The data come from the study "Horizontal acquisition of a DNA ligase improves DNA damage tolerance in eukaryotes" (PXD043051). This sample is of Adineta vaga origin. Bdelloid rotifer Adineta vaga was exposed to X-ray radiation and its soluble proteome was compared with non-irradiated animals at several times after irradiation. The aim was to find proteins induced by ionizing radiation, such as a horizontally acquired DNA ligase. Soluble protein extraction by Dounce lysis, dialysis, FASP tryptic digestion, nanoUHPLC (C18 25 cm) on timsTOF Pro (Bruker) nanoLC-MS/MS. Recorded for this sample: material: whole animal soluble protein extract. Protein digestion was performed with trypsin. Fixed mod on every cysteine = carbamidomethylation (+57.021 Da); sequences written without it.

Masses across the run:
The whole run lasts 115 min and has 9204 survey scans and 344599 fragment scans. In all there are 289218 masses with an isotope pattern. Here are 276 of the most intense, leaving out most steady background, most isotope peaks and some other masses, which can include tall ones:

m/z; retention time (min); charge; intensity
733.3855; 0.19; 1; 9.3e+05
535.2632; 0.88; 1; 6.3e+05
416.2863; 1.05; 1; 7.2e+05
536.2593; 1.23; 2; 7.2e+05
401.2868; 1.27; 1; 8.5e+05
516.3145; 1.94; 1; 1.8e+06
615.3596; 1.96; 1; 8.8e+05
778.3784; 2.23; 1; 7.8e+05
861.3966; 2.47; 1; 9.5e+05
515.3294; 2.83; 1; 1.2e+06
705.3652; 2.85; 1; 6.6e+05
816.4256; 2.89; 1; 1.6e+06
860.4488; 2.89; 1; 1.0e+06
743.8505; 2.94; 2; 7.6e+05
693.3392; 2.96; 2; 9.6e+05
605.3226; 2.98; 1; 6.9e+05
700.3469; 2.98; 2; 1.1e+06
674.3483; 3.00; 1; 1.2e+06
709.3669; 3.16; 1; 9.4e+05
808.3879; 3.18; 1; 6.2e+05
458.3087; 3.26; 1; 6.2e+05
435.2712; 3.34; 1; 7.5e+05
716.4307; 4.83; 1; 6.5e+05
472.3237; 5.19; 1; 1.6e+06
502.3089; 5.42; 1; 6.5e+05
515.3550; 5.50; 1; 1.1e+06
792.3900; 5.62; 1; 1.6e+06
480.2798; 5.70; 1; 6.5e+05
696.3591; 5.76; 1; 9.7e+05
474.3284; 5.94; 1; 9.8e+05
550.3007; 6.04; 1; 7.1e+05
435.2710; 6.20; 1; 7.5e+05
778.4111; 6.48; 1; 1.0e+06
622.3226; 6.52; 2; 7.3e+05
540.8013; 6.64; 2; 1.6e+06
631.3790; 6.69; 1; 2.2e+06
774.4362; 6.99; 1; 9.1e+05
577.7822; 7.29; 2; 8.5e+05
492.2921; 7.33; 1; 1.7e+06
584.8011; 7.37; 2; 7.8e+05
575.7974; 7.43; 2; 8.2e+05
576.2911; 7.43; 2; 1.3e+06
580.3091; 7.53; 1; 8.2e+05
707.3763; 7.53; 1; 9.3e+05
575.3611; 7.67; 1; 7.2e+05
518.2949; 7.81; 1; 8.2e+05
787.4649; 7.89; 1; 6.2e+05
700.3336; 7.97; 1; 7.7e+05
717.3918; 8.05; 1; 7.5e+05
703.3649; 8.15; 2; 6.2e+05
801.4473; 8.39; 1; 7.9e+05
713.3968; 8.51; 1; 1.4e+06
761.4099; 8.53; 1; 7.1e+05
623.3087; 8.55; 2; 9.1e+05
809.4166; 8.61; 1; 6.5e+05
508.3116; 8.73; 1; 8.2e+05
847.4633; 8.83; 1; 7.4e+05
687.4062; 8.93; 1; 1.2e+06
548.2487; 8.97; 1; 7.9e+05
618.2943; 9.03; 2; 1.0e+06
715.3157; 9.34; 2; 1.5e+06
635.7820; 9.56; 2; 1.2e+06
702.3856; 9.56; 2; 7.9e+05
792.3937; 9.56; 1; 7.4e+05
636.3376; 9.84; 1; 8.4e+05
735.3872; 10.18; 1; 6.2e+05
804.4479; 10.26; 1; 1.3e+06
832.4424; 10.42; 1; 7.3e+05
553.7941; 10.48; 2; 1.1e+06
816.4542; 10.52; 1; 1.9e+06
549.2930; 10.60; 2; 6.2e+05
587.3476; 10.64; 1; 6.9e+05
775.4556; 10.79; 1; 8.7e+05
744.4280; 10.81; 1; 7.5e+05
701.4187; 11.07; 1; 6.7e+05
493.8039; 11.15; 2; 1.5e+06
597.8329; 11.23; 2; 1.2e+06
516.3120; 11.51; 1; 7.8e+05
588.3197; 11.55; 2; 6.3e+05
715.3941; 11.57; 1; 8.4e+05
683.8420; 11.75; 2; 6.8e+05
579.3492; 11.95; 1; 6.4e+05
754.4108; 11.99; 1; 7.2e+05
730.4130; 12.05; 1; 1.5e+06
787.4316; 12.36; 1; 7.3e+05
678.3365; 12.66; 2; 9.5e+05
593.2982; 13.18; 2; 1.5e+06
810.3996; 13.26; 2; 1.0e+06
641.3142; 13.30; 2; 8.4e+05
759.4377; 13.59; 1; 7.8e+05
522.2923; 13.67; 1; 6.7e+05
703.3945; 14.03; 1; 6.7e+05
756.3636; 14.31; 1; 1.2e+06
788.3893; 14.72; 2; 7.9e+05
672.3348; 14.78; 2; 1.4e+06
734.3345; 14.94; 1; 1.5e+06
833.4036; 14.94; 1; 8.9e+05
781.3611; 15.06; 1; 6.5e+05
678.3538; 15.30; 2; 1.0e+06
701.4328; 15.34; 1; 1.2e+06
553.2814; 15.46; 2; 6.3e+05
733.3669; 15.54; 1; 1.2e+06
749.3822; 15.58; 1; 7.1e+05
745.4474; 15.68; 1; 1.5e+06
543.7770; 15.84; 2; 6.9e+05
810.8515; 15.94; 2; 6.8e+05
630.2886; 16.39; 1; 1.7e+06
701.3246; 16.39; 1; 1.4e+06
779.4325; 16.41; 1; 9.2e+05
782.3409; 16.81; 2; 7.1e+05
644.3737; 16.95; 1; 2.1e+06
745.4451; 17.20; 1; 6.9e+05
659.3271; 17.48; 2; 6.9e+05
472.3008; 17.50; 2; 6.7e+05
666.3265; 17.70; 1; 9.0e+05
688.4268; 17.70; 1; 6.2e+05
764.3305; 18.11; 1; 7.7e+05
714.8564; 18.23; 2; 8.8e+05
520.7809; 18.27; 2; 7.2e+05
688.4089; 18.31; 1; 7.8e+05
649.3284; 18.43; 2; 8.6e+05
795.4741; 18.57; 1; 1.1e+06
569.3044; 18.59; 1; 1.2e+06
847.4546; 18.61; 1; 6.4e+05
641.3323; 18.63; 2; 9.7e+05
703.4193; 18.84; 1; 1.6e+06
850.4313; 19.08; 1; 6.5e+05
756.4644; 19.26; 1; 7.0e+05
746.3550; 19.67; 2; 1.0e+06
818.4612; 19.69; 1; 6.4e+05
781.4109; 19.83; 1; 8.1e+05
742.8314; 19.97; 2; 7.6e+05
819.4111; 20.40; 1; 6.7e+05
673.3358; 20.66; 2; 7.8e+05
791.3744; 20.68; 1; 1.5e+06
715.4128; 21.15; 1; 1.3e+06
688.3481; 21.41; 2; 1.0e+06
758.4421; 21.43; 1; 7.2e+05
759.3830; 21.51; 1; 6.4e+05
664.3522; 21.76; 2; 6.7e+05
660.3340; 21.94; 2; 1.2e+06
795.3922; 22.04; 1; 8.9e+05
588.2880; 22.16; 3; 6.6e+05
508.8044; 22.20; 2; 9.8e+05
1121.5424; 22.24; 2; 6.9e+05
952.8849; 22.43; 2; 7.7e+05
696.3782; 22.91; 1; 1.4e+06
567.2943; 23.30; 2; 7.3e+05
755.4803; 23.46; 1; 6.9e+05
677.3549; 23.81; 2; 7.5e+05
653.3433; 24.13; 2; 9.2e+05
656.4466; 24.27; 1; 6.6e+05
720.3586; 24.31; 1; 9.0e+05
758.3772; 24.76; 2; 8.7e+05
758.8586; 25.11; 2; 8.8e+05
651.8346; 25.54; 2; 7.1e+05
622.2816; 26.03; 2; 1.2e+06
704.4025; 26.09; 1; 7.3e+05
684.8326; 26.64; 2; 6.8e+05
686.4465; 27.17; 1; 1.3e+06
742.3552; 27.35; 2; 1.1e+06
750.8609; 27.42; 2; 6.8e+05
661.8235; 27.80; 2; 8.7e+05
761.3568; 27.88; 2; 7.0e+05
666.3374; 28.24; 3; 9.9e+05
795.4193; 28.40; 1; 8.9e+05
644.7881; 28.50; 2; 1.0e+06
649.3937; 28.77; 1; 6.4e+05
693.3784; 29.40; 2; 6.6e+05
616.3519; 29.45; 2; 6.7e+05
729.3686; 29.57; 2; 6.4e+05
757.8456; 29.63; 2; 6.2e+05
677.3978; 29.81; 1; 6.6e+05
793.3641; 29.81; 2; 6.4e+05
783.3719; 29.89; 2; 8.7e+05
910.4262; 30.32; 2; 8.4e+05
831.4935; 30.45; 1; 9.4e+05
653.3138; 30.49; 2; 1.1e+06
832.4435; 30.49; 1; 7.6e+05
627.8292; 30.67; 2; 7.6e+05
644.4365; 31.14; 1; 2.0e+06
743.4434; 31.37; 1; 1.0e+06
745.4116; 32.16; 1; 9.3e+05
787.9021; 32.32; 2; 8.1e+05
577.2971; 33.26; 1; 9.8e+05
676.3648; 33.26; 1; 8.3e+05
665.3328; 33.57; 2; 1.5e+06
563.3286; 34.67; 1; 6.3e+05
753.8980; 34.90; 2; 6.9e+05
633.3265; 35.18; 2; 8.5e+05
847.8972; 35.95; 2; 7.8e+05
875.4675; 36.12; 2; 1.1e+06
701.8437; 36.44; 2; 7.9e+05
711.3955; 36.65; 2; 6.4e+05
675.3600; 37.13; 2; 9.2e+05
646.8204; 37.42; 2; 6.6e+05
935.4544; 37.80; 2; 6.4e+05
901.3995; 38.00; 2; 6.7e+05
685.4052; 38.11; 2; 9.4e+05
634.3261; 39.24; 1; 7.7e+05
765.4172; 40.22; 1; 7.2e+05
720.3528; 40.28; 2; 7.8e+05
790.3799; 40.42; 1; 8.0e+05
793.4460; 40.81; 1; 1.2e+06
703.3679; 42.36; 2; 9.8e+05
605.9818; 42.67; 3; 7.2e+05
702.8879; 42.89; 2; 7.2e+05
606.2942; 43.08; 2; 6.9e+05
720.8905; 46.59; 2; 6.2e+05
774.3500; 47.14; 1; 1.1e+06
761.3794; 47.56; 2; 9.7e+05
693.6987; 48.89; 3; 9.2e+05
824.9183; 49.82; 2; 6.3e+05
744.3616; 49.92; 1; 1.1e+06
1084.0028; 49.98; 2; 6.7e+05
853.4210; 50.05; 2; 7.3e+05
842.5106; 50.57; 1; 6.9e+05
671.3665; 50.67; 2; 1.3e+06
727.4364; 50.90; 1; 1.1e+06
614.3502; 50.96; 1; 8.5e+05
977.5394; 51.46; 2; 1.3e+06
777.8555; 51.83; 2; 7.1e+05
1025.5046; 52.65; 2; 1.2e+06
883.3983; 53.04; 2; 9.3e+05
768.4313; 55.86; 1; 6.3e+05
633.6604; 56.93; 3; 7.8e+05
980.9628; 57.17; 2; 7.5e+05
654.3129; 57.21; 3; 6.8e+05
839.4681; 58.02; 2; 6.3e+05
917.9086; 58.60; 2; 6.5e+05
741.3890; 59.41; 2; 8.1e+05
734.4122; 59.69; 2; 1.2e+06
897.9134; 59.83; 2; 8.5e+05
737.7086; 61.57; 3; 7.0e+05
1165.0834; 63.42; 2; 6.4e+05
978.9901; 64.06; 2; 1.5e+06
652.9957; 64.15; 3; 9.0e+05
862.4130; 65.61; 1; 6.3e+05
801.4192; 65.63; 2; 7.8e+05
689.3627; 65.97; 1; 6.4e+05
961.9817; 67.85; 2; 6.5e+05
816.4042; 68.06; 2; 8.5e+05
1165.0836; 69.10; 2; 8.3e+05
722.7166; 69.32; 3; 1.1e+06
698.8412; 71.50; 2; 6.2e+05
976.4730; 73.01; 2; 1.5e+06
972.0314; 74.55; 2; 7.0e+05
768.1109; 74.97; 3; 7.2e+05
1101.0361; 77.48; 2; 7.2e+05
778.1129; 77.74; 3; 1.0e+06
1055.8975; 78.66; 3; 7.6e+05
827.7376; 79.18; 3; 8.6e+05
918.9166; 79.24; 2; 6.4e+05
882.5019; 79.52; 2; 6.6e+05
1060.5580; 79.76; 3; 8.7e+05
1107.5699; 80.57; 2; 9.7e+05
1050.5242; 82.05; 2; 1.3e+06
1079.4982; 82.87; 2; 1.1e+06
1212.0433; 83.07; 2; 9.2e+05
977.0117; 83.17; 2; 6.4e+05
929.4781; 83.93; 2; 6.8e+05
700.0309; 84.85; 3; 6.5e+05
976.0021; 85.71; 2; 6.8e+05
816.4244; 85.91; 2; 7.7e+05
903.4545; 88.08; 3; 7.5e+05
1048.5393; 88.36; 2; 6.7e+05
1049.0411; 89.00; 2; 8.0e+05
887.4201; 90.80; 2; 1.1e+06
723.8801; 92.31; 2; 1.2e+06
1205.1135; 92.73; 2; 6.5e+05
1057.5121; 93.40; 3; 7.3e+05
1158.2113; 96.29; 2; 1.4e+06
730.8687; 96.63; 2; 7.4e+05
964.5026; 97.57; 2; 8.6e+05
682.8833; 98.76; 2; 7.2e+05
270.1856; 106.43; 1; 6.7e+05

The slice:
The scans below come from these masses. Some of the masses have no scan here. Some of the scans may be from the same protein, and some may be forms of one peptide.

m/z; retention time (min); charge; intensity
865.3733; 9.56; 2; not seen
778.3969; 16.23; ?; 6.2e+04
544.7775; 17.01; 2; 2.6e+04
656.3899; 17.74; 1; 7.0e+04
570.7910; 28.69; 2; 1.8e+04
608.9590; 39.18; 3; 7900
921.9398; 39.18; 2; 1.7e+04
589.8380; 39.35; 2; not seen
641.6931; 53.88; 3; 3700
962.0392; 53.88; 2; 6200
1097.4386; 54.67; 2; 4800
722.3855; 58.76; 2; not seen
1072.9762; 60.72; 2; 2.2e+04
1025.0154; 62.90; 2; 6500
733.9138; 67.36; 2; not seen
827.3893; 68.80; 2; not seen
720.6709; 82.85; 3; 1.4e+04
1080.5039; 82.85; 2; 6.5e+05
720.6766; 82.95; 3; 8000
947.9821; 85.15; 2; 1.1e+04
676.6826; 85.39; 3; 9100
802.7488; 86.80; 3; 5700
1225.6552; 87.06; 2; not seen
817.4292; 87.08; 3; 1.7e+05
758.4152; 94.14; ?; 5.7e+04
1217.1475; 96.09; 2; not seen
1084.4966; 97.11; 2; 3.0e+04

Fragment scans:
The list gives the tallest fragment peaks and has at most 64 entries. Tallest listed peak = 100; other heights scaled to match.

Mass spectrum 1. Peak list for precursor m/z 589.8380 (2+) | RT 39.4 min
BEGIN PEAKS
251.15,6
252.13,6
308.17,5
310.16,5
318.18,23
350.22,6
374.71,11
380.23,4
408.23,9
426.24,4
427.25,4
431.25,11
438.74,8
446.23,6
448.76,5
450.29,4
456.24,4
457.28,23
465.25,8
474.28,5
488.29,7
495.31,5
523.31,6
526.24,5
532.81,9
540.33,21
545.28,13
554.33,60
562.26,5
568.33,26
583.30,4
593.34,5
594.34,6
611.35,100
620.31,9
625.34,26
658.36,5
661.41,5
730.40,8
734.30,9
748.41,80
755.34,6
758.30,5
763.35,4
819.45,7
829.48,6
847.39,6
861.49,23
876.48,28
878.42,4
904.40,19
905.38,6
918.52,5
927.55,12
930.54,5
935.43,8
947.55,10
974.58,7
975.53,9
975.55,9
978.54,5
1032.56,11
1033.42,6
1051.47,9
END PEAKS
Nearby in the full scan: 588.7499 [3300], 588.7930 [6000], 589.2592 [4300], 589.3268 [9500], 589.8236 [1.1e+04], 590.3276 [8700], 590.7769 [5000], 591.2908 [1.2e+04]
ID: GFLLHGPPGVGK (99%)
From: AAA+ ATPase domain-containing protein (IZO911_LOCUS32422, A0A815BKI4, Adineta steineri)
Identified fragments:
- int LH, 251.15
- int GPP, 252.13
- int LHG, 308.17
- b3, 318.18
- y8++, 374.71
- int PPGVG, 408.23
- y9++, 431.25
- b9++, 438.74
- y5, 457.28
- a5, 540.33
- y6, 554.33
- b5, 568.33
- y7, 611.35
- b6, 625.34
- y8, 748.41
- b8, 819.45
- y9, 861.49
- b9, 876.48
- a10, 947.55
- y10, 974.58
- b10, 975.55
- b11, 1032.56

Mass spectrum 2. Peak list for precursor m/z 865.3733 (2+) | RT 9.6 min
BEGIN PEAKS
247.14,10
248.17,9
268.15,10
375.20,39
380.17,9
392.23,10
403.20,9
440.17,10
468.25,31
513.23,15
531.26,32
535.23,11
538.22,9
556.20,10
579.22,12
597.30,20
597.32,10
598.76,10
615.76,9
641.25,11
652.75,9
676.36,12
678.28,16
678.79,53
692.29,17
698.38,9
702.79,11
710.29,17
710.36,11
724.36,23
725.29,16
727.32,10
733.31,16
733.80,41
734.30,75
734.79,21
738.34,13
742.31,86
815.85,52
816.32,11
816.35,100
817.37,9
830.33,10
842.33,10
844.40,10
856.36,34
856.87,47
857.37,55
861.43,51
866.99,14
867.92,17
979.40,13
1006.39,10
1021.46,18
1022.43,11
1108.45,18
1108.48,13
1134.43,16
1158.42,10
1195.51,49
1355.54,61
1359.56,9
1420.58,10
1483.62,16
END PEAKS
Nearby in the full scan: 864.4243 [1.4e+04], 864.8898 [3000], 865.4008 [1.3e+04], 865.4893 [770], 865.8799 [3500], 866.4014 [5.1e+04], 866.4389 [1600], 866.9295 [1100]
ID: VFQCSSCHQQGTYK (99%)
From: C2H2-type domain-containing protein (EDS130_LOCUS2068, A0A815Y0R8, Adineta ricciae)
Identified fragments:
- b2, 247.14
- b3, 375.20
- y4, 468.25
- b4, 535.23
- y11++, 678.28
- y6, 724.36
- y12-H2O++, 733.31
- y12-NH3++, 733.80
- y12++, 742.31
- y13++, 815.85
- y13++ iso1, 816.35
- y7-NH3, 844.40
- prec-H2O++, 856.36
- prec-NH3++, 856.87
- prec-NH3++ iso1, 857.37
- y7, 861.43
- b8, 1006.39
- y8, 1021.46
- y9, 1108.48
- b9, 1134.43
- y10, 1195.51
- y11, 1355.54
- b12, 1420.58
- y12, 1483.62

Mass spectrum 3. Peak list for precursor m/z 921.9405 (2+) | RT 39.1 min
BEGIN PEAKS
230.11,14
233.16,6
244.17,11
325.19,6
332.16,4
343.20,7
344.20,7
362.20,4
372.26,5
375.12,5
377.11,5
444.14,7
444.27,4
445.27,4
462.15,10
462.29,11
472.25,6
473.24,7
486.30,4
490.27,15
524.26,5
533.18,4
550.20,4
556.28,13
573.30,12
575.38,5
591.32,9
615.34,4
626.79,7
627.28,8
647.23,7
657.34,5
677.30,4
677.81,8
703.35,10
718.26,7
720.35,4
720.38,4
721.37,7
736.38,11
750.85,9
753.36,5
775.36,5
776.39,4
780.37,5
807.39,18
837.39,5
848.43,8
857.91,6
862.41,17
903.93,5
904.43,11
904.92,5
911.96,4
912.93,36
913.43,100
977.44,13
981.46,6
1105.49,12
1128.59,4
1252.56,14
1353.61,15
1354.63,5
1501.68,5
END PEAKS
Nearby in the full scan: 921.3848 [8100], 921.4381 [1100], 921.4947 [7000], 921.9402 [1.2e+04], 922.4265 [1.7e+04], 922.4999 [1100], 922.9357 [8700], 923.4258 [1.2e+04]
ID: QTLFTFQDSCENKPK (99%)
From: Ubiquitin-like modifier-activating enzyme ATG7 (XAT740_LOCUS23861, A0A814WPK0, Adineta ricciae)
Identified fragments:
- b2, 230.11
- y2, 244.17
- b3-H2O, 325.19
- b3, 343.20
- y3, 372.26
- int SCE, 377.11
- b4-H2O, 472.25
- b4-NH3, 473.24
- y4, 486.30
- b4, 490.27
- b5-H2O, 573.30
- b5, 591.32
- y5, 615.34
- y10++, 626.79
- y10++ iso1, 627.28
- y11++, 677.30
- b6-H2O, 720.38
- b6-NH3, 721.37
- y12++, 750.85
- y13++, 807.39
- b7-H2O, 848.43
- y14++, 857.91
- y7, 862.41
- prec-H2O++, 912.93
- prec-NH3++, 913.43
- y8, 977.44
- b8, 981.46
- y9, 1105.49
- y10, 1252.56
- y11, 1353.61

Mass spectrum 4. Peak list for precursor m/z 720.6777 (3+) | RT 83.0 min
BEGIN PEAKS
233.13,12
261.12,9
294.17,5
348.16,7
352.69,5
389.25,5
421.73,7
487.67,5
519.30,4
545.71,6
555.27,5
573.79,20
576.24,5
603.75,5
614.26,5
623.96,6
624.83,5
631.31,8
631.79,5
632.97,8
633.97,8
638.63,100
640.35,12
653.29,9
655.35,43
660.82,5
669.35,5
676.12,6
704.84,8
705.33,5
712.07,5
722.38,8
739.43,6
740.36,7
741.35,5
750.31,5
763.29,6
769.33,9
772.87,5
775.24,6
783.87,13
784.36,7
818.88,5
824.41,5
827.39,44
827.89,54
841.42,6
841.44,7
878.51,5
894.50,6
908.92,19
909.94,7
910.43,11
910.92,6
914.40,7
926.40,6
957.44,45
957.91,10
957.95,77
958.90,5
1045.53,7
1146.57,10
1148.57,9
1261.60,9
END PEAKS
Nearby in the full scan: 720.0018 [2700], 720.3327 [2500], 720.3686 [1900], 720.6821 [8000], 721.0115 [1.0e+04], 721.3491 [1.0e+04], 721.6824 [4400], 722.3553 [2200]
ID: FVPYSSAFDTGFWHELTR (99%)
From: Ubiquitin-like modifier-activating enzyme ATG7 (XAT740_LOCUS23861, A0A814WPK0, Adineta ricciae)
Identified fragments:
- int PYS, 348.16
- y3, 389.25
- y9++, 573.79
- y10++, 631.31
- y16+++, 638.63
- int PYSSAF, 653.29
- y5, 655.35
- y11++, 704.84
- y12++, 740.36
- y13++, 783.87
- y14-NH3++, 818.88
- y6-NH3, 824.41
- y14++, 827.39
- y14++ iso1, 827.89
- y6, 841.44
- y15++, 908.92
- y16++, 957.44
- y16++ iso1, 957.95
- y8, 1045.53
- y9, 1146.57
- y10, 1261.60

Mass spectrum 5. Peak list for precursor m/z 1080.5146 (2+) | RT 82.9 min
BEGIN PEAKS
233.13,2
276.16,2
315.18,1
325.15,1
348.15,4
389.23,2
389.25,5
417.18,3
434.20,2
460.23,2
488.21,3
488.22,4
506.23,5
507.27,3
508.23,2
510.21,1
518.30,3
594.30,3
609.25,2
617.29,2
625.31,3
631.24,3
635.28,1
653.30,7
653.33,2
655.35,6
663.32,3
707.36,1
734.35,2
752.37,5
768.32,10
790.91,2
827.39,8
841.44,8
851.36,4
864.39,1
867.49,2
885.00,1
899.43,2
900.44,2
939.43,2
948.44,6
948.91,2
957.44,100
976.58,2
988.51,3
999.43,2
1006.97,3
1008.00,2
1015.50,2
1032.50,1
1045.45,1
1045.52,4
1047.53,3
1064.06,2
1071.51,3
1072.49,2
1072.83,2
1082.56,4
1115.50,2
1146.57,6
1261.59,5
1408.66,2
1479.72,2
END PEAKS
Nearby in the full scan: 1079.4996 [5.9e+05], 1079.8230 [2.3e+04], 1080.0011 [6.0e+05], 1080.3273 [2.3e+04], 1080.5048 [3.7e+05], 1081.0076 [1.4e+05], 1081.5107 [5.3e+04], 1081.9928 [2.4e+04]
Same neutral mass as scan 4, at another charge and at about the same time. Recurring here: scan 4's y3, y5, y6, y8, y9, y10, y14++ and y16++.
ID: FVPYSSAFDTGFWHELTR (99%)
From: Ubiquitin-like modifier-activating enzyme ATG7 (XAT740_LOCUS23861, A0A814WPK0, Adineta ricciae)
Identified fragments:
- y2, 276.16
- int PYS, 348.15
- y3, 389.25
- int PYSSA, 506.23
- y4, 518.30
- b5, 594.30
- int PYSSAF, 653.30
- y5, 655.35
- b6-H2O, 663.32
- b7-H2O, 734.35
- b7, 752.37
- y14++, 827.39
- y6, 841.44
- b8, 899.43
- y16-H2O++, 948.44
- y16-NH3++, 948.91
- y16++, 957.44
- y7, 988.51
- y17++, 1006.97
- y8, 1045.52
- prec-H2O++, 1071.51
- b10, 1115.50
- y9, 1146.57
- y10, 1261.59
- y11, 1408.66
- y12, 1479.72

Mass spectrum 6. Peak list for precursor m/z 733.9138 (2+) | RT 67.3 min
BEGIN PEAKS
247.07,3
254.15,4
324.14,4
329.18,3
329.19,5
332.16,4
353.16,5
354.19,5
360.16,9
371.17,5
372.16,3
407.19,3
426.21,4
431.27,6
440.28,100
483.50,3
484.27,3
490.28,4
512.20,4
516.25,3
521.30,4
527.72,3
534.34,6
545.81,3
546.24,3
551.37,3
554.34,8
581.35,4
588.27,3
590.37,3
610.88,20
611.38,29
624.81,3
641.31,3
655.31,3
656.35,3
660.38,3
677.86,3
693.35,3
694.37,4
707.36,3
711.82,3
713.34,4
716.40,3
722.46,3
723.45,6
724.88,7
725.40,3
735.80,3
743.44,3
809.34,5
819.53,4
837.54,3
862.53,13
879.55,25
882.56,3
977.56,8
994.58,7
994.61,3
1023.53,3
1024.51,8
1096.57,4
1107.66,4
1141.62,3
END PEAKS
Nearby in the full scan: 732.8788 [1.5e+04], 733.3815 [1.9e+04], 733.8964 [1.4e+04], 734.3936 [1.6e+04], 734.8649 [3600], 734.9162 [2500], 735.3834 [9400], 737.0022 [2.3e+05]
ID: MDILDPAILRPGR (90%)
From: AAA+ ATPase domain-containing protein (IZO911_LOCUS32422, A0A815BKI4, Adineta steineri)
Identified fragments:
- b2, 247.07
- y3, 329.19
- a3, 332.16
- b3, 360.16
- y8++, 440.28
- int PAILR, 551.37
- y10++, 554.34
- y5-NH3, 581.35
- b5, 588.27
- y11++, 610.88
- y11++ iso1, 611.38
- prec-NH3++, 725.40
- y8-NH3, 862.53
- y8, 879.55
- y9-NH3, 977.56
- y9, 994.58
- y10, 1107.66

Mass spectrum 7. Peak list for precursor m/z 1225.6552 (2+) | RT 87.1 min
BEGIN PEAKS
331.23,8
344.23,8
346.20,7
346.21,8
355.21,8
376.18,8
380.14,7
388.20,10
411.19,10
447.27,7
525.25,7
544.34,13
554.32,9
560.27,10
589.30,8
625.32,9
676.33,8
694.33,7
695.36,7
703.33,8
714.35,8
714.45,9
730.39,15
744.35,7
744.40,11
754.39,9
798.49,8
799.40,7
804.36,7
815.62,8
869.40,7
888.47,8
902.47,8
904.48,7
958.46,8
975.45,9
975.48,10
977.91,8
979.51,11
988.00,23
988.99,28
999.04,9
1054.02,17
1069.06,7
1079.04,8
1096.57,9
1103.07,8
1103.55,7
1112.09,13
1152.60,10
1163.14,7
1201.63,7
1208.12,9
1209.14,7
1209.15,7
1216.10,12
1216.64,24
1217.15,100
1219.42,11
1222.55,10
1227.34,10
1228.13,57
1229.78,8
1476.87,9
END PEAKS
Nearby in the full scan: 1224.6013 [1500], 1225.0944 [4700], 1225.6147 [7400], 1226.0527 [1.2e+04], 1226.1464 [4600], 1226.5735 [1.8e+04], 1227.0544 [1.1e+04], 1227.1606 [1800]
ID: QVNLSTSMNPIHLAETAVGLNLK (90%)
From: Ubiquitin-like modifier-activating enzyme ATG7 (XAT740_LOCUS23861, A0A814WPK0, Adineta ricciae)
Identified fragments:
- y5, 544.34
- y7, 714.45
- b7, 730.39
- y17++, 904.48
- b9, 975.45
- y21-H2O++, 1103.07
- y21++, 1112.09
- b22++, 1152.60
- prec-H2O++, 1216.64
- prec-NH3++, 1217.15

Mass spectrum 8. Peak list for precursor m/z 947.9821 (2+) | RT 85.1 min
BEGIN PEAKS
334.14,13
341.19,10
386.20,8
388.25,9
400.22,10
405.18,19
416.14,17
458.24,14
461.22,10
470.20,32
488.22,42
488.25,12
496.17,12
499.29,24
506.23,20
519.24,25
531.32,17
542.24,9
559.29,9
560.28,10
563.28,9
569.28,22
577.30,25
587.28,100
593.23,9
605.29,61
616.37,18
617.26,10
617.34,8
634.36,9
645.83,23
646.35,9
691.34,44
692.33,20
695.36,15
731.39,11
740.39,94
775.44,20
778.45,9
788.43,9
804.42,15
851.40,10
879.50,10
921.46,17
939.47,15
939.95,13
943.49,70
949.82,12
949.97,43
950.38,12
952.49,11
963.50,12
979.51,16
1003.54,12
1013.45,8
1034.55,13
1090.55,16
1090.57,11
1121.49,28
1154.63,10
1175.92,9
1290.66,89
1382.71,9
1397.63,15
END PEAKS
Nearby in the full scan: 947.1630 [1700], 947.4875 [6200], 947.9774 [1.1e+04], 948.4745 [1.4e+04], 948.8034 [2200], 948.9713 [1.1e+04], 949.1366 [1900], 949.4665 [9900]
ID: EGFATVPDVTFDDIGALK (90%)
From: AAA+ ATPase domain-containing protein (IZO911_LOCUS32422, A0A815BKI4, Adineta steineri)
Identified fragments:
- b3, 334.14
- y4, 388.25
- b4, 405.18
- b5-H2O, 488.22
- b5, 506.23
- a6, 577.30
- b6-H2O, 587.28
- b6, 605.29
- y6, 616.37
- y12++, 645.83
- y13++, 695.36
- y7, 731.39
- prec-NH3++, 939.47
- y9, 979.51
- y12, 1290.66

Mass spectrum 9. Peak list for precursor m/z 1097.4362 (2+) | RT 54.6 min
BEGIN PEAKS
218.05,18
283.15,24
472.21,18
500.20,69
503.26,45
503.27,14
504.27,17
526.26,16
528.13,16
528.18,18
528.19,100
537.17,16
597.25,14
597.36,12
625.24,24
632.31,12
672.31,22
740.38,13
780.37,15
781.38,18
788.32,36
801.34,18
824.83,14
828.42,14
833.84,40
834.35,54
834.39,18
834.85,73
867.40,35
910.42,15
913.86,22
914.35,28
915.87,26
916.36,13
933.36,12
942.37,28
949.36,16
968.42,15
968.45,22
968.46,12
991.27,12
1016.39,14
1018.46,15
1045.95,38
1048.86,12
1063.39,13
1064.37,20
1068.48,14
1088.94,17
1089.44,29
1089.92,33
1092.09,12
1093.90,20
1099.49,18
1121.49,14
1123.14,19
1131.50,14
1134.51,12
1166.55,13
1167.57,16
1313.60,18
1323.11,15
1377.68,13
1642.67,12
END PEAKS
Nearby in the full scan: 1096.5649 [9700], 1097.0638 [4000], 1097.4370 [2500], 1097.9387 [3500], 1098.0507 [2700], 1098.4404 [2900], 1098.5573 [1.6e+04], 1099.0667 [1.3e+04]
ID: YFGCPYCDYTSNYGGDVR (99%)
From: C2H2-type domain-containing protein (EDS130_LOCUS2068, A0A815Y0R8, Adineta ricciae)
Identified fragments:
- a2, 283.15
- a4, 500.20
- y5, 503.26
- b4, 528.19
- a5, 597.25
- b5, 625.24
- y7, 780.37
- b6, 788.32
- y14-H2O++, 824.83
- y14++, 833.84
- y14++ iso1, 834.35
- y14++ iso2, 834.85
- y8, 867.40
- y15++, 913.86
- y15++ iso1, 914.35
- y16-H2O++, 933.36
- y16++, 942.37
- y9, 968.45
- b8, 1063.39
- prec-NH3++, 1088.94
- prec-NH3++ iso1, 1089.44
- y10, 1131.50

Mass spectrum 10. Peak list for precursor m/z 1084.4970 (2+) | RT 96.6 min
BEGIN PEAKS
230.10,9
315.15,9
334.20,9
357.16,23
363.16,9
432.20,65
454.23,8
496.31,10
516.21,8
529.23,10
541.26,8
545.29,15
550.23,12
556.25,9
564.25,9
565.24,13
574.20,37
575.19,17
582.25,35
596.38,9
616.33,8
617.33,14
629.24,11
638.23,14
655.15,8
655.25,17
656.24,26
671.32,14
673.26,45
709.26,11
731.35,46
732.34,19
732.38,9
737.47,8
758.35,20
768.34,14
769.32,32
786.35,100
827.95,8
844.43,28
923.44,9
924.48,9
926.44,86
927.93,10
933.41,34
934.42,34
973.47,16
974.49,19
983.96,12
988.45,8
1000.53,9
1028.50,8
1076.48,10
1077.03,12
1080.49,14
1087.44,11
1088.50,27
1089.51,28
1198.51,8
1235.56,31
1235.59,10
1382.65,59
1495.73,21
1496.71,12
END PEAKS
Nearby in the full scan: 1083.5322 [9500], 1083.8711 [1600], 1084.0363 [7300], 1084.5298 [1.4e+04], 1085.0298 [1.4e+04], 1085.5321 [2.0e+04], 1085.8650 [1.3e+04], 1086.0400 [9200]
ID: DSNPCVIFFDEIDALCPR (99%)
From: AAA+ ATPase domain-containing protein (IZO911_LOCUS32422, A0A815BKI4, Adineta steineri)
Identified fragments:
- int PCV, 357.16
- y3, 432.20
- y4, 545.29
- b5, 574.20
- y5, 616.33
- b6-H2O, 655.25
- b6-NH3, 656.24
- b6, 673.26
- y6, 731.35
- a7, 758.35
- b7-H2O, 768.34
- b7-NH3, 769.32
- b7, 786.35
- y7, 844.43
- y15++, 926.44
- b8, 933.41
- b8 iso1, 934.42
- y8, 973.47
- b9, 1080.49
- y9, 1088.50
- y9 iso1, 1089.51
- y10, 1235.56
- y11, 1382.65
- y12, 1495.73

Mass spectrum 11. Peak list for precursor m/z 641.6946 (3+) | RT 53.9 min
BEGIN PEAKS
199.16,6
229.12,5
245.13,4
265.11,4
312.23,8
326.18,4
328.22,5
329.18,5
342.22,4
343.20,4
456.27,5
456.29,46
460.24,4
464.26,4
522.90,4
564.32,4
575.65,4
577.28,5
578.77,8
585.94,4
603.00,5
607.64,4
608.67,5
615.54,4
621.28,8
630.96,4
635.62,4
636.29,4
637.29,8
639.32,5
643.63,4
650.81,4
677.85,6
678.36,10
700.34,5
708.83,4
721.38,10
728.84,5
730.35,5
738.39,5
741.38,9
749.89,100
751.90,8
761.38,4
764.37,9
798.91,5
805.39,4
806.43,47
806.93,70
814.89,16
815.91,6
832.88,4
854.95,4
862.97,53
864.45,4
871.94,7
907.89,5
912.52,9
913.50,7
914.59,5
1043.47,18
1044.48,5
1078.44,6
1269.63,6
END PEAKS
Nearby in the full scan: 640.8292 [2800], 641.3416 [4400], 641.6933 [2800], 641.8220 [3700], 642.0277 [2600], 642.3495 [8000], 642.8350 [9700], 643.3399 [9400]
ID: VVIIGSTNRPDSIDPALR (90%)
From: AAA+ ATPase domain-containing protein (IZO911_LOCUS32422, A0A815BKI4, Adineta steineri)
Identified fragments:
- int ID, 229.12
- b3, 312.23
- y3-NH3, 342.22
- y4, 456.29
- y16+++, 575.65
- y12++, 677.85
- y13++, 721.38
- y14-NH3++, 741.38
- y14++, 749.89
- y15++, 806.43
- y15++ iso1, 806.93
- y16++, 862.97
- y17++, 912.52

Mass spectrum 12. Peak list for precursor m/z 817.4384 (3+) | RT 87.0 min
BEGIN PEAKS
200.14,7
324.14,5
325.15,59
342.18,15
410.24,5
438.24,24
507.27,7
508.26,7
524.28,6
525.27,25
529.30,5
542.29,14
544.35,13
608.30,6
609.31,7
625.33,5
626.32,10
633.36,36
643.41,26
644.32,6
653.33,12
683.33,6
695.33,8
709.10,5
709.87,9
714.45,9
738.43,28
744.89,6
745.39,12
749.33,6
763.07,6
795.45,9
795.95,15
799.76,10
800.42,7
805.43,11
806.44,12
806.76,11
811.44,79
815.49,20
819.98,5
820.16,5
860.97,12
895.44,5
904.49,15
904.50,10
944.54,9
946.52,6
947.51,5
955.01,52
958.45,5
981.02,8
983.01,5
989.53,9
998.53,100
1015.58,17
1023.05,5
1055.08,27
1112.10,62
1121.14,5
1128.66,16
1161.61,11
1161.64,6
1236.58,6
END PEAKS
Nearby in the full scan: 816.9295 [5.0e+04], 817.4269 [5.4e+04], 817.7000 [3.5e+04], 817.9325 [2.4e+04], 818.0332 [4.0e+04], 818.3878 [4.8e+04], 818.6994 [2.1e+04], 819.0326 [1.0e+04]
Same neutral mass as scan 7, in a different charge state and at about the same time. Recurring here: that scan's y5, y7, y17++ and y21++.
ID: QVNLSTSMNPIHLAETAVGLNLK (99%)
From: Ubiquitin-like modifier-activating enzyme ATG7 (XAT740_LOCUS23861, A0A814WPK0, Adineta ricciae)
Identified fragments:
- a2, 200.14
- b3-NH3, 325.15
- b3, 342.18
- b4-NH3, 438.24
- b5-H2O, 524.28
- b5-NH3, 525.27
- b5, 542.29
- y5, 544.35
- b6-H2O, 625.33
- b6-NH3, 626.32
- y12++, 633.36
- y6, 643.41
- b13-NH3++, 709.87
- y7, 714.45
- y14++, 738.43
- b14-H2O++, 744.89
- y15++, 795.45
- y15++ iso1, 795.95
- prec-H2O+++, 811.44
- y8, 815.49
- y16++, 860.97
- b17-H2O++, 895.44
- y17++, 904.49
- y9, 944.54
- y18++, 955.01
- y19-H2O++, 989.53
- y19++, 998.53
- y10, 1015.58
- y20++, 1055.08
- y21++, 1112.10
- y11, 1128.66
- y22++, 1161.64

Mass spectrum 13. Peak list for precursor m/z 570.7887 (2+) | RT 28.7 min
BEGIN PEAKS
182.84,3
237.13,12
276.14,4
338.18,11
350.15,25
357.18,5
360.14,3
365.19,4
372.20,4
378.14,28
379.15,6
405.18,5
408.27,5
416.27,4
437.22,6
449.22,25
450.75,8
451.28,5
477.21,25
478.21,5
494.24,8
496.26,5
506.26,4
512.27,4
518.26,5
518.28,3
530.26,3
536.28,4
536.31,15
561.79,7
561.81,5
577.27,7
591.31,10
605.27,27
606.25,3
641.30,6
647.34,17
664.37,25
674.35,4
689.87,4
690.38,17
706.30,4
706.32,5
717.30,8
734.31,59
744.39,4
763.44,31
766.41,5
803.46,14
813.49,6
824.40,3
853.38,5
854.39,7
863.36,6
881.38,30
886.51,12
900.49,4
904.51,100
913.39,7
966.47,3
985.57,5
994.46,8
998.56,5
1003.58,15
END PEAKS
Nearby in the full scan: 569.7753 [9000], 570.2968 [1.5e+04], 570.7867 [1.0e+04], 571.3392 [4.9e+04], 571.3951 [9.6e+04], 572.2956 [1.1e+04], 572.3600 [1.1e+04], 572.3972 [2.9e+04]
ID: none found
Part of the spectrum fits: HVTIVSELSR, charge 2, m/z 570.82; its peaks: b2 237.13, b3 338.18, y5 591.31, y6 690.38, b7 766.41, y7 803.46, y8 904.51, y9 1003.58

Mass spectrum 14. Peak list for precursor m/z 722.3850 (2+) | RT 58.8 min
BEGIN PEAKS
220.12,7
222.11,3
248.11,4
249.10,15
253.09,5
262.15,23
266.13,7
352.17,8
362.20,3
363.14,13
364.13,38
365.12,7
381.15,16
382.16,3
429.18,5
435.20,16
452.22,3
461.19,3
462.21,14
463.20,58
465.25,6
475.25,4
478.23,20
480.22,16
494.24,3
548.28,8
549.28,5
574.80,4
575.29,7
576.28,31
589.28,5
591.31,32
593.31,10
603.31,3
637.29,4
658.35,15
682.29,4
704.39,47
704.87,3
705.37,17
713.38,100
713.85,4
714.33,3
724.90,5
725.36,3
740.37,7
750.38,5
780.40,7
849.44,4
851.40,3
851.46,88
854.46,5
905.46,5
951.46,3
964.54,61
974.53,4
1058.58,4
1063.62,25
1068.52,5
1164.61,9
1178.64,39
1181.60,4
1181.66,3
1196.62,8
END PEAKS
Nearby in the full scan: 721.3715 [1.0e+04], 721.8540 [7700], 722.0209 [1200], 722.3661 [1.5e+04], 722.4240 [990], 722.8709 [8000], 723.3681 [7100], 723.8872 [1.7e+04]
ID: QHDVIFLLTDSR (99%)
From: Ubiquitin-like modifier-activating enzyme ATG7 (XAT740_LOCUS23861, A0A814WPK0, Adineta ricciae)
Identified fragments:
- b2-H2O, 248.11
- b2-NH3, 249.10
- int HD, 253.09
- y2, 262.15
- b2, 266.13
- b3-H2O, 363.14
- b3-NH3, 364.13
- b3, 381.15
- a4, 452.22
- b4-H2O, 462.21
- b4-NH3, 463.20
- int DVIF, 475.25
- y4, 478.23
- b4, 480.22
- b5-H2O, 575.29
- b5-NH3, 576.28
- y5, 591.31
- b5, 593.31
- y11++, 658.35
- y6, 704.39
- prec-H2O++, 713.38
- b6, 740.37
- y7, 851.46
- y8, 964.54
- y9, 1063.62
- b10-H2O, 1164.61
- y10, 1178.64

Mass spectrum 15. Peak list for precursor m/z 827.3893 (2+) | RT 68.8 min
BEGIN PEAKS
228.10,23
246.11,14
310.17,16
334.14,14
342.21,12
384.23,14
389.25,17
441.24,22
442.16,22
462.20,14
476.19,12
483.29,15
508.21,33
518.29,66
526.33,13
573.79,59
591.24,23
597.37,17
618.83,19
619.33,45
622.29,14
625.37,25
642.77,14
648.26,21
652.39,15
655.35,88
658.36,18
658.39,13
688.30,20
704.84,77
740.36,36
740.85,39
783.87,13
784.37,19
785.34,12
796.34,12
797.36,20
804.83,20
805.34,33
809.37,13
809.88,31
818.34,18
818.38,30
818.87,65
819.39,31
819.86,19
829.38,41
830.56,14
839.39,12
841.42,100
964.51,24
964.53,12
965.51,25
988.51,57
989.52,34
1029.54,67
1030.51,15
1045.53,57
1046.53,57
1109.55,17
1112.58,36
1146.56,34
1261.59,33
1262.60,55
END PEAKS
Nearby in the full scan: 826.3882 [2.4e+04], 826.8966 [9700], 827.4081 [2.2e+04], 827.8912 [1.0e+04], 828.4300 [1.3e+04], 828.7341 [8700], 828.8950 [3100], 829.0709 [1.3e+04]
Relative to scan 4, this peptide measures about 506.25 Da lighter. Recurring here: scan 4's y6, y8, y9, y9++, y10, y11++, y12++ and y13++.
ID: SSAFDTGFWHELTR (99%)
From: Ubiquitin-like modifier-activating enzyme ATG7 (XAT740_LOCUS23861, A0A814WPK0, Adineta ricciae)
Identified fragments:
- b3-H2O, 228.10
- b3, 246.11
- int AFD, 334.14
- y3, 389.25
- b5, 508.21
- y4, 518.29
- y9++, 573.79
- b6-H2O, 591.24
- y10-H2O++, 622.29
- b7-H2O, 648.26
- y5, 655.35
- y11++, 704.84
- y12++, 740.36
- y12++ iso1, 740.85
- y13++, 783.87
- y13++ iso1, 784.37
- prec-H2O++, 818.38
- prec-NH3++, 818.87
- y6, 841.42
- y7, 988.51
- y8, 1045.53
- y8 iso1, 1046.53
- y9, 1146.56
- y10, 1261.59

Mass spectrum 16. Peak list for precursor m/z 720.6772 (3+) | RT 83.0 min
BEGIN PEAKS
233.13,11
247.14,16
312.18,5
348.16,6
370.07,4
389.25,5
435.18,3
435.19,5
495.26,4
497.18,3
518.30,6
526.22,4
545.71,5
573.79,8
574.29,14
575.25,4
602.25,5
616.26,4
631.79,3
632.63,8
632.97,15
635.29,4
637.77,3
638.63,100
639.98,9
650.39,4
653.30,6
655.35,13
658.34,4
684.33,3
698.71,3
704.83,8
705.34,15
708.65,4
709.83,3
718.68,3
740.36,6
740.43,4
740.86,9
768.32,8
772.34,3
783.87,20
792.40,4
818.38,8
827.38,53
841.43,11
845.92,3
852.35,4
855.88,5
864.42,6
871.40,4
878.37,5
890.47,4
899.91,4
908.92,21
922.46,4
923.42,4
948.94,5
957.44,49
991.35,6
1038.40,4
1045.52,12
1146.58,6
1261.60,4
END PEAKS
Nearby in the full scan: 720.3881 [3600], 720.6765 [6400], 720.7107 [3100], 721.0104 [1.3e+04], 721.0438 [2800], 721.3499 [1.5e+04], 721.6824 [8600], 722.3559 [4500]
Same precursor as scan 4 and at about the same time. The peaks in common include scan 4's y10, y11++, y12++, y13++, y14++, y15++, y16++ and y16+++.
ID: FVPYSSAFDTGFWHELTR (99%)
From: Ubiquitin-like modifier-activating enzyme ATG7 (XAT740_LOCUS23861, A0A814WPK0, Adineta ricciae)
Identified fragments:
- b2, 247.14
- int PYS, 348.16
- y3, 389.25
- y4, 518.30
- y9++, 573.79
- y16+++, 638.63
- y5, 655.35
- y11++, 704.83
- y12++, 740.36
- y12++ iso1, 740.86
- y13++, 783.87
- y14-H2O++, 818.38
- y14++, 827.38
- y6, 841.43
- y15-H2O++, 899.91
- y15++, 908.92
- y16-NH3++, 948.94
- y16++, 957.44
- y8, 1045.52
- y9, 1146.58
- y10, 1261.60

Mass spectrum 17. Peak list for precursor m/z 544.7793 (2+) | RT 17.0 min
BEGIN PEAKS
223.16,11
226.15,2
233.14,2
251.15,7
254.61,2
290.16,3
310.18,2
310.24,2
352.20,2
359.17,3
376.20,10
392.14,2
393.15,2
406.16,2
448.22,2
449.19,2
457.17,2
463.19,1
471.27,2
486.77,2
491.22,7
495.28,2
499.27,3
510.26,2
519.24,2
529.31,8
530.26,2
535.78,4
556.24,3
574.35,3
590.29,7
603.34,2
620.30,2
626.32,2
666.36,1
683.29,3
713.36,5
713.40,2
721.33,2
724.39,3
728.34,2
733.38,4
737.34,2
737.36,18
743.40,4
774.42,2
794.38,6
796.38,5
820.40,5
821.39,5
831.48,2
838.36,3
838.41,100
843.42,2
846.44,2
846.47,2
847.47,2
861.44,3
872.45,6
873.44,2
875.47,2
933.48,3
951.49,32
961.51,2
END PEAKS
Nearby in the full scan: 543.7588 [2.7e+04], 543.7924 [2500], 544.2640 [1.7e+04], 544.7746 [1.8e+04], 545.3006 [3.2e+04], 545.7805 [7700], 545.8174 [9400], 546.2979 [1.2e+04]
ID: HITFVDNSR (99%)
From: Ubiquitin-like modifier-activating enzyme ATG7 (XAT740_LOCUS23861, A0A814WPK0, Adineta ricciae)
Identified fragments:
- a2, 223.16
- b2-H2O, 233.14
- b2, 251.15
- b3, 352.20
- y3-NH3, 359.17
- y3, 376.20
- a4, 471.27
- y4, 491.22
- b4, 499.27
- prec-H2O++, 535.78
- y5, 590.29
- b6, 713.36
- y6, 737.36
- y7-H2O, 820.40
- y7-NH3, 821.39
- y7, 838.41
- y8-H2O, 933.48
- y8, 951.49

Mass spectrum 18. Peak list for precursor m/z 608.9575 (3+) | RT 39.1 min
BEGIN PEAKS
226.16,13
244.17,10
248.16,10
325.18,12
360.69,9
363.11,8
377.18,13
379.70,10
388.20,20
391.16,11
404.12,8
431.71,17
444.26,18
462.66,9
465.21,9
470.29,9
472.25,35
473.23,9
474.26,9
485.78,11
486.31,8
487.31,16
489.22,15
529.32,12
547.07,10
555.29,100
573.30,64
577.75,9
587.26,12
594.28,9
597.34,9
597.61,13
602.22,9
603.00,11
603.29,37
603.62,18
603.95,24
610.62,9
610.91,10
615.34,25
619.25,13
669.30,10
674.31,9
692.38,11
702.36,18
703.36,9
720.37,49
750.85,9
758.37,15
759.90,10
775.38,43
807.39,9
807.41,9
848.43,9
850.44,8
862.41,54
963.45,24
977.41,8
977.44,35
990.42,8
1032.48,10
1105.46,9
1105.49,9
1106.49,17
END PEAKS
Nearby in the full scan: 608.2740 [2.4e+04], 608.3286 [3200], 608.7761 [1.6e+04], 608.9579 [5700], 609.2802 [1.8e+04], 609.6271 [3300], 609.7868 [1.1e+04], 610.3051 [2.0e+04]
Against scan 3, this peptide measures about 18.02 Da lighter. Shared peaks include that scan's y2, y4, y5, y7, y8, y9, y12++ and y13++. Shifted by that mass: scan 3's b3 to 325.18, b4 to 472.25, b5 to 573.30, b8 to 963.45.
ID: QT[-18.0106]LFTFQDSCENKPK (55%) or QTLFT[-18.0106]FQDSCENKPK (30%) or something unlisted (15%)
The doubt is over which residue is modified.
From: Ubiquitin-like modifier-activating enzyme ATG7 (XAT740_LOCUS23861, A0A814WPK0, Adineta ricciae)
Identified fragments for the first candidate:
- y2-H2O, 226.16
- y2, 244.17
- b3, 325.18
- int TFQ, 377.18
- y6++, 388.20
- int FQD, 391.16
- int CEN, 404.12
- y7++, 431.71
- a4, 444.26
- b4, 472.25
- y4, 486.31
- y8++, 489.22
- b5-H2O, 555.29
- b5, 573.30
- y5-H2O, 597.34
- prec-NH3+++, 603.29
- y5, 615.34
- a6, 692.38
- b6-H2O, 702.36
- b6, 720.37
- y12++, 750.85
- y6, 775.38
- y13++, 807.39
- b7, 848.43
- y7, 862.41
- b8, 963.45
- y8, 977.44
- b9-H2O, 1032.48
- y9, 1105.49

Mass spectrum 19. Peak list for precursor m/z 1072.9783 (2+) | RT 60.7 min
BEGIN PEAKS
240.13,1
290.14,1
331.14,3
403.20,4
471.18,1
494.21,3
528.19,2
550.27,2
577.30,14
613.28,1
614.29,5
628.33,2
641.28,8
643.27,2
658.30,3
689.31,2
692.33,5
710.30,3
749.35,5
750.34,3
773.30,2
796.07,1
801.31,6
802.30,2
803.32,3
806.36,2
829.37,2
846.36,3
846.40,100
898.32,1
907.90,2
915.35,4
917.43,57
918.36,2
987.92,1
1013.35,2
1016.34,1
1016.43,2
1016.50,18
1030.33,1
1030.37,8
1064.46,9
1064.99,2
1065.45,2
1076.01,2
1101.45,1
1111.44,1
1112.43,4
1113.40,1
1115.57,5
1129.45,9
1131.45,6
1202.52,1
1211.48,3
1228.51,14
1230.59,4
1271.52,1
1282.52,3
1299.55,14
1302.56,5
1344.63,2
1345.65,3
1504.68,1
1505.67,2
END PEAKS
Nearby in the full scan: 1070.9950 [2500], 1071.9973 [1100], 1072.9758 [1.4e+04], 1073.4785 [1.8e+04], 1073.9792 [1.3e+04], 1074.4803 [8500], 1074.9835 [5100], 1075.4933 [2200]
ID: LGCYFCNDVVAPGDSSIDR (99%)
From: a variant or close relative of Ubiquitin-like modifier-activating enzyme ATG7 (XAT740_LOCUS23861, A0A814WPK0, Adineta ricciae)
Identified fragments:
- y2, 290.14
- b3, 331.14
- b4, 494.21
- y5, 577.30
- a5, 613.28
- b5, 641.28
- y6, 692.33
- y7, 749.35
- b6, 801.31
- y8-NH3, 829.37
- y8, 846.40
- b7-NH3, 898.32
- y16++, 907.90
- b7, 915.35
- y9, 917.43
- y17++, 987.92
- b8-NH3, 1013.35
- y18++, 1016.43
- y10, 1016.50
- b8, 1030.37
- prec-NH3++, 1064.46
- a9, 1101.45
- b9-H2O, 1111.44
- b9-NH3, 1112.43
- y11, 1115.57
- b9, 1129.45
- b10-NH3, 1211.48
- b10, 1228.51
- y12, 1230.59
- b11-NH3, 1282.52
- b11, 1299.55
- y13, 1344.63
- y14, 1504.68
- y14 iso1, 1505.67

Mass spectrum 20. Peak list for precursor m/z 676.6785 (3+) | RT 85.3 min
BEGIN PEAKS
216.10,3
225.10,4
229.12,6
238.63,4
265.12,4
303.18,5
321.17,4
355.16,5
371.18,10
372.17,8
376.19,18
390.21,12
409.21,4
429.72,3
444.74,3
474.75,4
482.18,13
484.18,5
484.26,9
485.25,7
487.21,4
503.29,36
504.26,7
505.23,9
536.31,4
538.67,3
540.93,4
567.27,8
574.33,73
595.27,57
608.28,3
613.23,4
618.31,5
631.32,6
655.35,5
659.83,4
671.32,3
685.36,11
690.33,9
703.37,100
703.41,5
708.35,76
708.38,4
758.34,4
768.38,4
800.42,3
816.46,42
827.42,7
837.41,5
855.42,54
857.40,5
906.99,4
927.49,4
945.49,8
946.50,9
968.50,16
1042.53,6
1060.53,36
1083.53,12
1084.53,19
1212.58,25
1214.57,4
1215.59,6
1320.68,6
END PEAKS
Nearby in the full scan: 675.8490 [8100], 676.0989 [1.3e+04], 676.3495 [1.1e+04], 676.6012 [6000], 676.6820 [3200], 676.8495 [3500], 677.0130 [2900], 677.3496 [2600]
ID: HSPCILFIDEIEAISQR (99%)
From: AAA+ ATPase domain-containing protein (IZO911_LOCUS32422, A0A815BKI4, Adineta steineri)
Identified fragments:
- int SQ, 216.10
- b2, 225.10
- int ID, 229.12
- y2, 303.18
- int PCI, 371.18
- int FID, 376.19
- y3, 390.21
- b4, 482.18
- int PCIL, 484.26
- int DEIE, 487.21
- y4, 503.29
- int FIDE, 505.23
- a5, 567.27
- y5, 574.33
- b5, 595.27
- y6-H2O, 685.36
- b6-H2O, 690.33
- y6, 703.37
- b6, 708.35
- y12-H2O++, 708.38
- y7, 816.46
- a7, 827.42
- b7-H2O, 837.41
- b7, 855.42
- y8-H2O, 927.49
- y8, 945.49
- y8 iso1, 946.50
- b8, 968.50
- y9-H2O, 1042.53
- y9, 1060.53
- b9, 1083.53
- b10, 1212.58
- y11, 1320.68

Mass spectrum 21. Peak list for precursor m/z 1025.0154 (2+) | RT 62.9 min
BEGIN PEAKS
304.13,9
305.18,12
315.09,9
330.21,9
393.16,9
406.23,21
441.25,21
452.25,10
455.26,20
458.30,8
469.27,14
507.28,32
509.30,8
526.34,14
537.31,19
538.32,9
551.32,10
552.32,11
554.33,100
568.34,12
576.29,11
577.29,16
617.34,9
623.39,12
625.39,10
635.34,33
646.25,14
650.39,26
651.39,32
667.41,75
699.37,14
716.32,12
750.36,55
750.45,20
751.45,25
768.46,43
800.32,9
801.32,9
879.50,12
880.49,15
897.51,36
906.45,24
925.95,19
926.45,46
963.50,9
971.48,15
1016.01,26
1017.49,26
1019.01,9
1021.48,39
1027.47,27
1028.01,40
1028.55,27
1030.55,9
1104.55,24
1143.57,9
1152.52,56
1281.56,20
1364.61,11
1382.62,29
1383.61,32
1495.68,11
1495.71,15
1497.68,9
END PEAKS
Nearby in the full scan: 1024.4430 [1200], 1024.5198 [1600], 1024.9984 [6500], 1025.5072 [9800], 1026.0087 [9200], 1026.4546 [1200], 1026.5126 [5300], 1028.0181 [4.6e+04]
ID: VVNQLLTEMDGVDQTTASK (99%)
From: AAA+ ATPase domain-containing protein (IZO911_LOCUS32422, A0A815BKI4, Adineta steineri)
Identified fragments:
- y3, 305.18
- y4, 406.23
- b4, 441.25
- int VNQL, 455.26
- y5, 507.28
- b5-NH3, 537.31
- b5, 554.33
- y6, 635.34
- b6-NH3, 650.39
- b6, 667.41
- y7, 750.36
- b7-H2O, 750.45
- b7-NH3, 751.45
- b7, 768.46
- b8-H2O, 879.50
- b8-NH3, 880.49
- b8, 897.51
- y9, 906.45
- y17++, 925.95
- prec-H2O++, 1016.01
- y10, 1021.48
- b9, 1028.55
- b10, 1143.57
- y11, 1152.52
- y12, 1281.56
- y13-H2O, 1364.61
- y13, 1382.62
- y13 iso1, 1383.61
- y14, 1495.71

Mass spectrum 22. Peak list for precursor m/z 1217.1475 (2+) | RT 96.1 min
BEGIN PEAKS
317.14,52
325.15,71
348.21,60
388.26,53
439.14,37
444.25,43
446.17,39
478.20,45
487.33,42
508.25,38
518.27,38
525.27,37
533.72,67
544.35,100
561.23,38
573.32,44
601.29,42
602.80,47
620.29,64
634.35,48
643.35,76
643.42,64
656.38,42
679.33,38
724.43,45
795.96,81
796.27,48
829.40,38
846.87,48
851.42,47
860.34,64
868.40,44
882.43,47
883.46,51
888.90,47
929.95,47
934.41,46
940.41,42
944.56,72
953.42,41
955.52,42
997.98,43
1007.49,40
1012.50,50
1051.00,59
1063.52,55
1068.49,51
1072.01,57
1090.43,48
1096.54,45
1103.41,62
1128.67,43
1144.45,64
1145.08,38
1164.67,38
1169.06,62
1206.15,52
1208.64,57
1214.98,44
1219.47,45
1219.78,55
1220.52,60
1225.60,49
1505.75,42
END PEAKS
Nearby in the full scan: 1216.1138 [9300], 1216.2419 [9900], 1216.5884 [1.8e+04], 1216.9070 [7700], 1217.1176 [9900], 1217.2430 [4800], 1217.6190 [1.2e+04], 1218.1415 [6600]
Compared with scan 12, this peptide measures about 17.01 Da lighter. Shared peaks include that scan's y5, y6, y9 and y11. Moved by the same mass: that scan's b5 to 525.27.
ID: [-17.0265]-QVNLSTSMNPIHLAETAVGLNLK (90%)
From: Ubiquitin-like modifier-activating enzyme ATG7 (XAT740_LOCUS23861, A0A814WPK0, Adineta ricciae)
Identified fragments:
- b3, 325.15
- y4, 487.33
- b5-NH3, 508.25
- b5, 525.27
- y5, 544.35
- y6, 643.42
- b16-H2O++, 851.42
- b9-H2O, 940.41
- y9, 944.56
- y11, 1128.67
- prec-NH3++, 1208.64

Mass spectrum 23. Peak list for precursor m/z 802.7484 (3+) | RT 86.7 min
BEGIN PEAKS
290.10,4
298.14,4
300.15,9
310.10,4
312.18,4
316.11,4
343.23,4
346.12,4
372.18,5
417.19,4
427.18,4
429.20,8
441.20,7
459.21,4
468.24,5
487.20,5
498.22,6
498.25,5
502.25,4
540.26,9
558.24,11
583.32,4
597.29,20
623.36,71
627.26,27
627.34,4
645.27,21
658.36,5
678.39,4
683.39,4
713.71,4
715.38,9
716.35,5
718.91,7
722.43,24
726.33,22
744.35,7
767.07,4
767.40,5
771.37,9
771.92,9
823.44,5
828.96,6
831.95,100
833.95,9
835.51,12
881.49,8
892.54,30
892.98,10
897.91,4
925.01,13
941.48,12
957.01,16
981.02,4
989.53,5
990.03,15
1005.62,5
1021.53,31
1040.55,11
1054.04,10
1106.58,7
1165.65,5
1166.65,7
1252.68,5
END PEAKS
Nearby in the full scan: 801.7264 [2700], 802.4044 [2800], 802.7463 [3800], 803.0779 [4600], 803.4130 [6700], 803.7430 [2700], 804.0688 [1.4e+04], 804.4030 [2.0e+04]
ID: no confident match

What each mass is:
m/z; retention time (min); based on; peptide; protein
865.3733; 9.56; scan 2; VFQCSSCHQQGTYK; C2H2-type domain-containing protein (A0A815Y0R8)
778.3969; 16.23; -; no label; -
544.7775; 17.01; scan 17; HITFVDNSR; Ubiquitin-like modifier-activating enzyme ATG7 (A0A814WPK0)
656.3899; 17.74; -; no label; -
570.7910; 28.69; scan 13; no label; -
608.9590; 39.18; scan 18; QT[-18.0106]LFTFQDSCENKPK (site uncertain); Ubiquitin-like modifier-activating enzyme ATG7 (A0A814WPK0)
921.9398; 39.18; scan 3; QTLFTFQDSCENKPK; Ubiquitin-like modifier-activating enzyme ATG7 (A0A814WPK0)
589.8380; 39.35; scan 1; GFLLHGPPGVGK; AAA+ ATPase domain-containing protein (A0A815BKI4)
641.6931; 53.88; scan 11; VVIIGSTNRPDSIDPALR; AAA+ ATPase domain-containing protein (A0A815BKI4)
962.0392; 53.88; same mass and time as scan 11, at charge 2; VVIIGSTNRPDSIDPALR; AAA+ ATPase domain-containing protein (A0A815BKI4)
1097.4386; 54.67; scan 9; YFGCPYCDYTSNYGGDVR; C2H2-type domain-containing protein (A0A815Y0R8)
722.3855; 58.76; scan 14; QHDVIFLLTDSR; Ubiquitin-like modifier-activating enzyme ATG7 (A0A814WPK0)
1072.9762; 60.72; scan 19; LGCYFCNDVVAPGDSSIDR; a variant or close relative of Ubiquitin-like modifier-activating enzyme ATG7 (A0A814WPK0)
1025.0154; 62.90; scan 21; VVNQLLTEMDGVDQTTASK; AAA+ ATPase domain-containing protein (A0A815BKI4)
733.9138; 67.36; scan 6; MDILDPAILRPGR; AAA+ ATPase domain-containing protein (A0A815BKI4)
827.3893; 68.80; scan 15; SSAFDTGFWHELTR; Ubiquitin-like modifier-activating enzyme ATG7 (A0A814WPK0)
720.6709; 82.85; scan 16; FVPYSSAFDTGFWHELTR; Ubiquitin-like modifier-activating enzyme ATG7 (A0A814WPK0)
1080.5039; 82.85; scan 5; FVPYSSAFDTGFWHELTR; Ubiquitin-like modifier-activating enzyme ATG7 (A0A814WPK0)
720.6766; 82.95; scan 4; FVPYSSAFDTGFWHELTR; Ubiquitin-like modifier-activating enzyme ATG7 (A0A814WPK0)
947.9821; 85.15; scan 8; EGFATVPDVTFDDIGALK; AAA+ ATPase domain-containing protein (A0A815BKI4)
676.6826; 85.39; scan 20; HSPCILFIDEIEAISQR; AAA+ ATPase domain-containing protein (A0A815BKI4)
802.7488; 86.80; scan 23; no label; -
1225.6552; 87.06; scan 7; QVNLSTSMNPIHLAETAVGLNLK; Ubiquitin-like modifier-activating enzyme ATG7 (A0A814WPK0)
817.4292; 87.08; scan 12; QVNLSTSMNPIHLAETAVGLNLK; Ubiquitin-like modifier-activating enzyme ATG7 (A0A814WPK0)
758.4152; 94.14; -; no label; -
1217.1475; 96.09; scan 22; [-17.0265]-QVNLSTSMNPIHLAETAVGLNLK; Ubiquitin-like modifier-activating enzyme ATG7 (A0A814WPK0)
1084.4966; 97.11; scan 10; DSNPCVIFFDEIDALCPR; AAA+ ATPase domain-containing protein (A0A815BKI4)

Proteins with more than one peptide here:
- Scans 1, 6, 8, 10, 11, 20 and 21: 7 peptides of AAA+ ATPase domain-containing protein (IZO911_LOCUS32422, A0A815BKI4, Adineta steineri). These scans cover residues 213-224, 269-285, 316-333, 456-473, 558-575, 587-605 and 616-628 of its 744 residues.
- Scans 2 and 9: 2 peptides of C2H2-type domain-containing protein (EDS130_LOCUS2068, A0A815Y0R8, Adineta ricciae). These scans cover residues 344-361 and 462-475 of its 1186 residues.
- Scans 3, 4, 5, 7, 12, 14, 15, 16, 17, 18, 19 and 22: 7 peptides of Ubiquitin-like modifier-activating enzyme ATG7 (XAT740_LOCUS23861, A0A814WPK0, Adineta ricciae) or of its close relatives.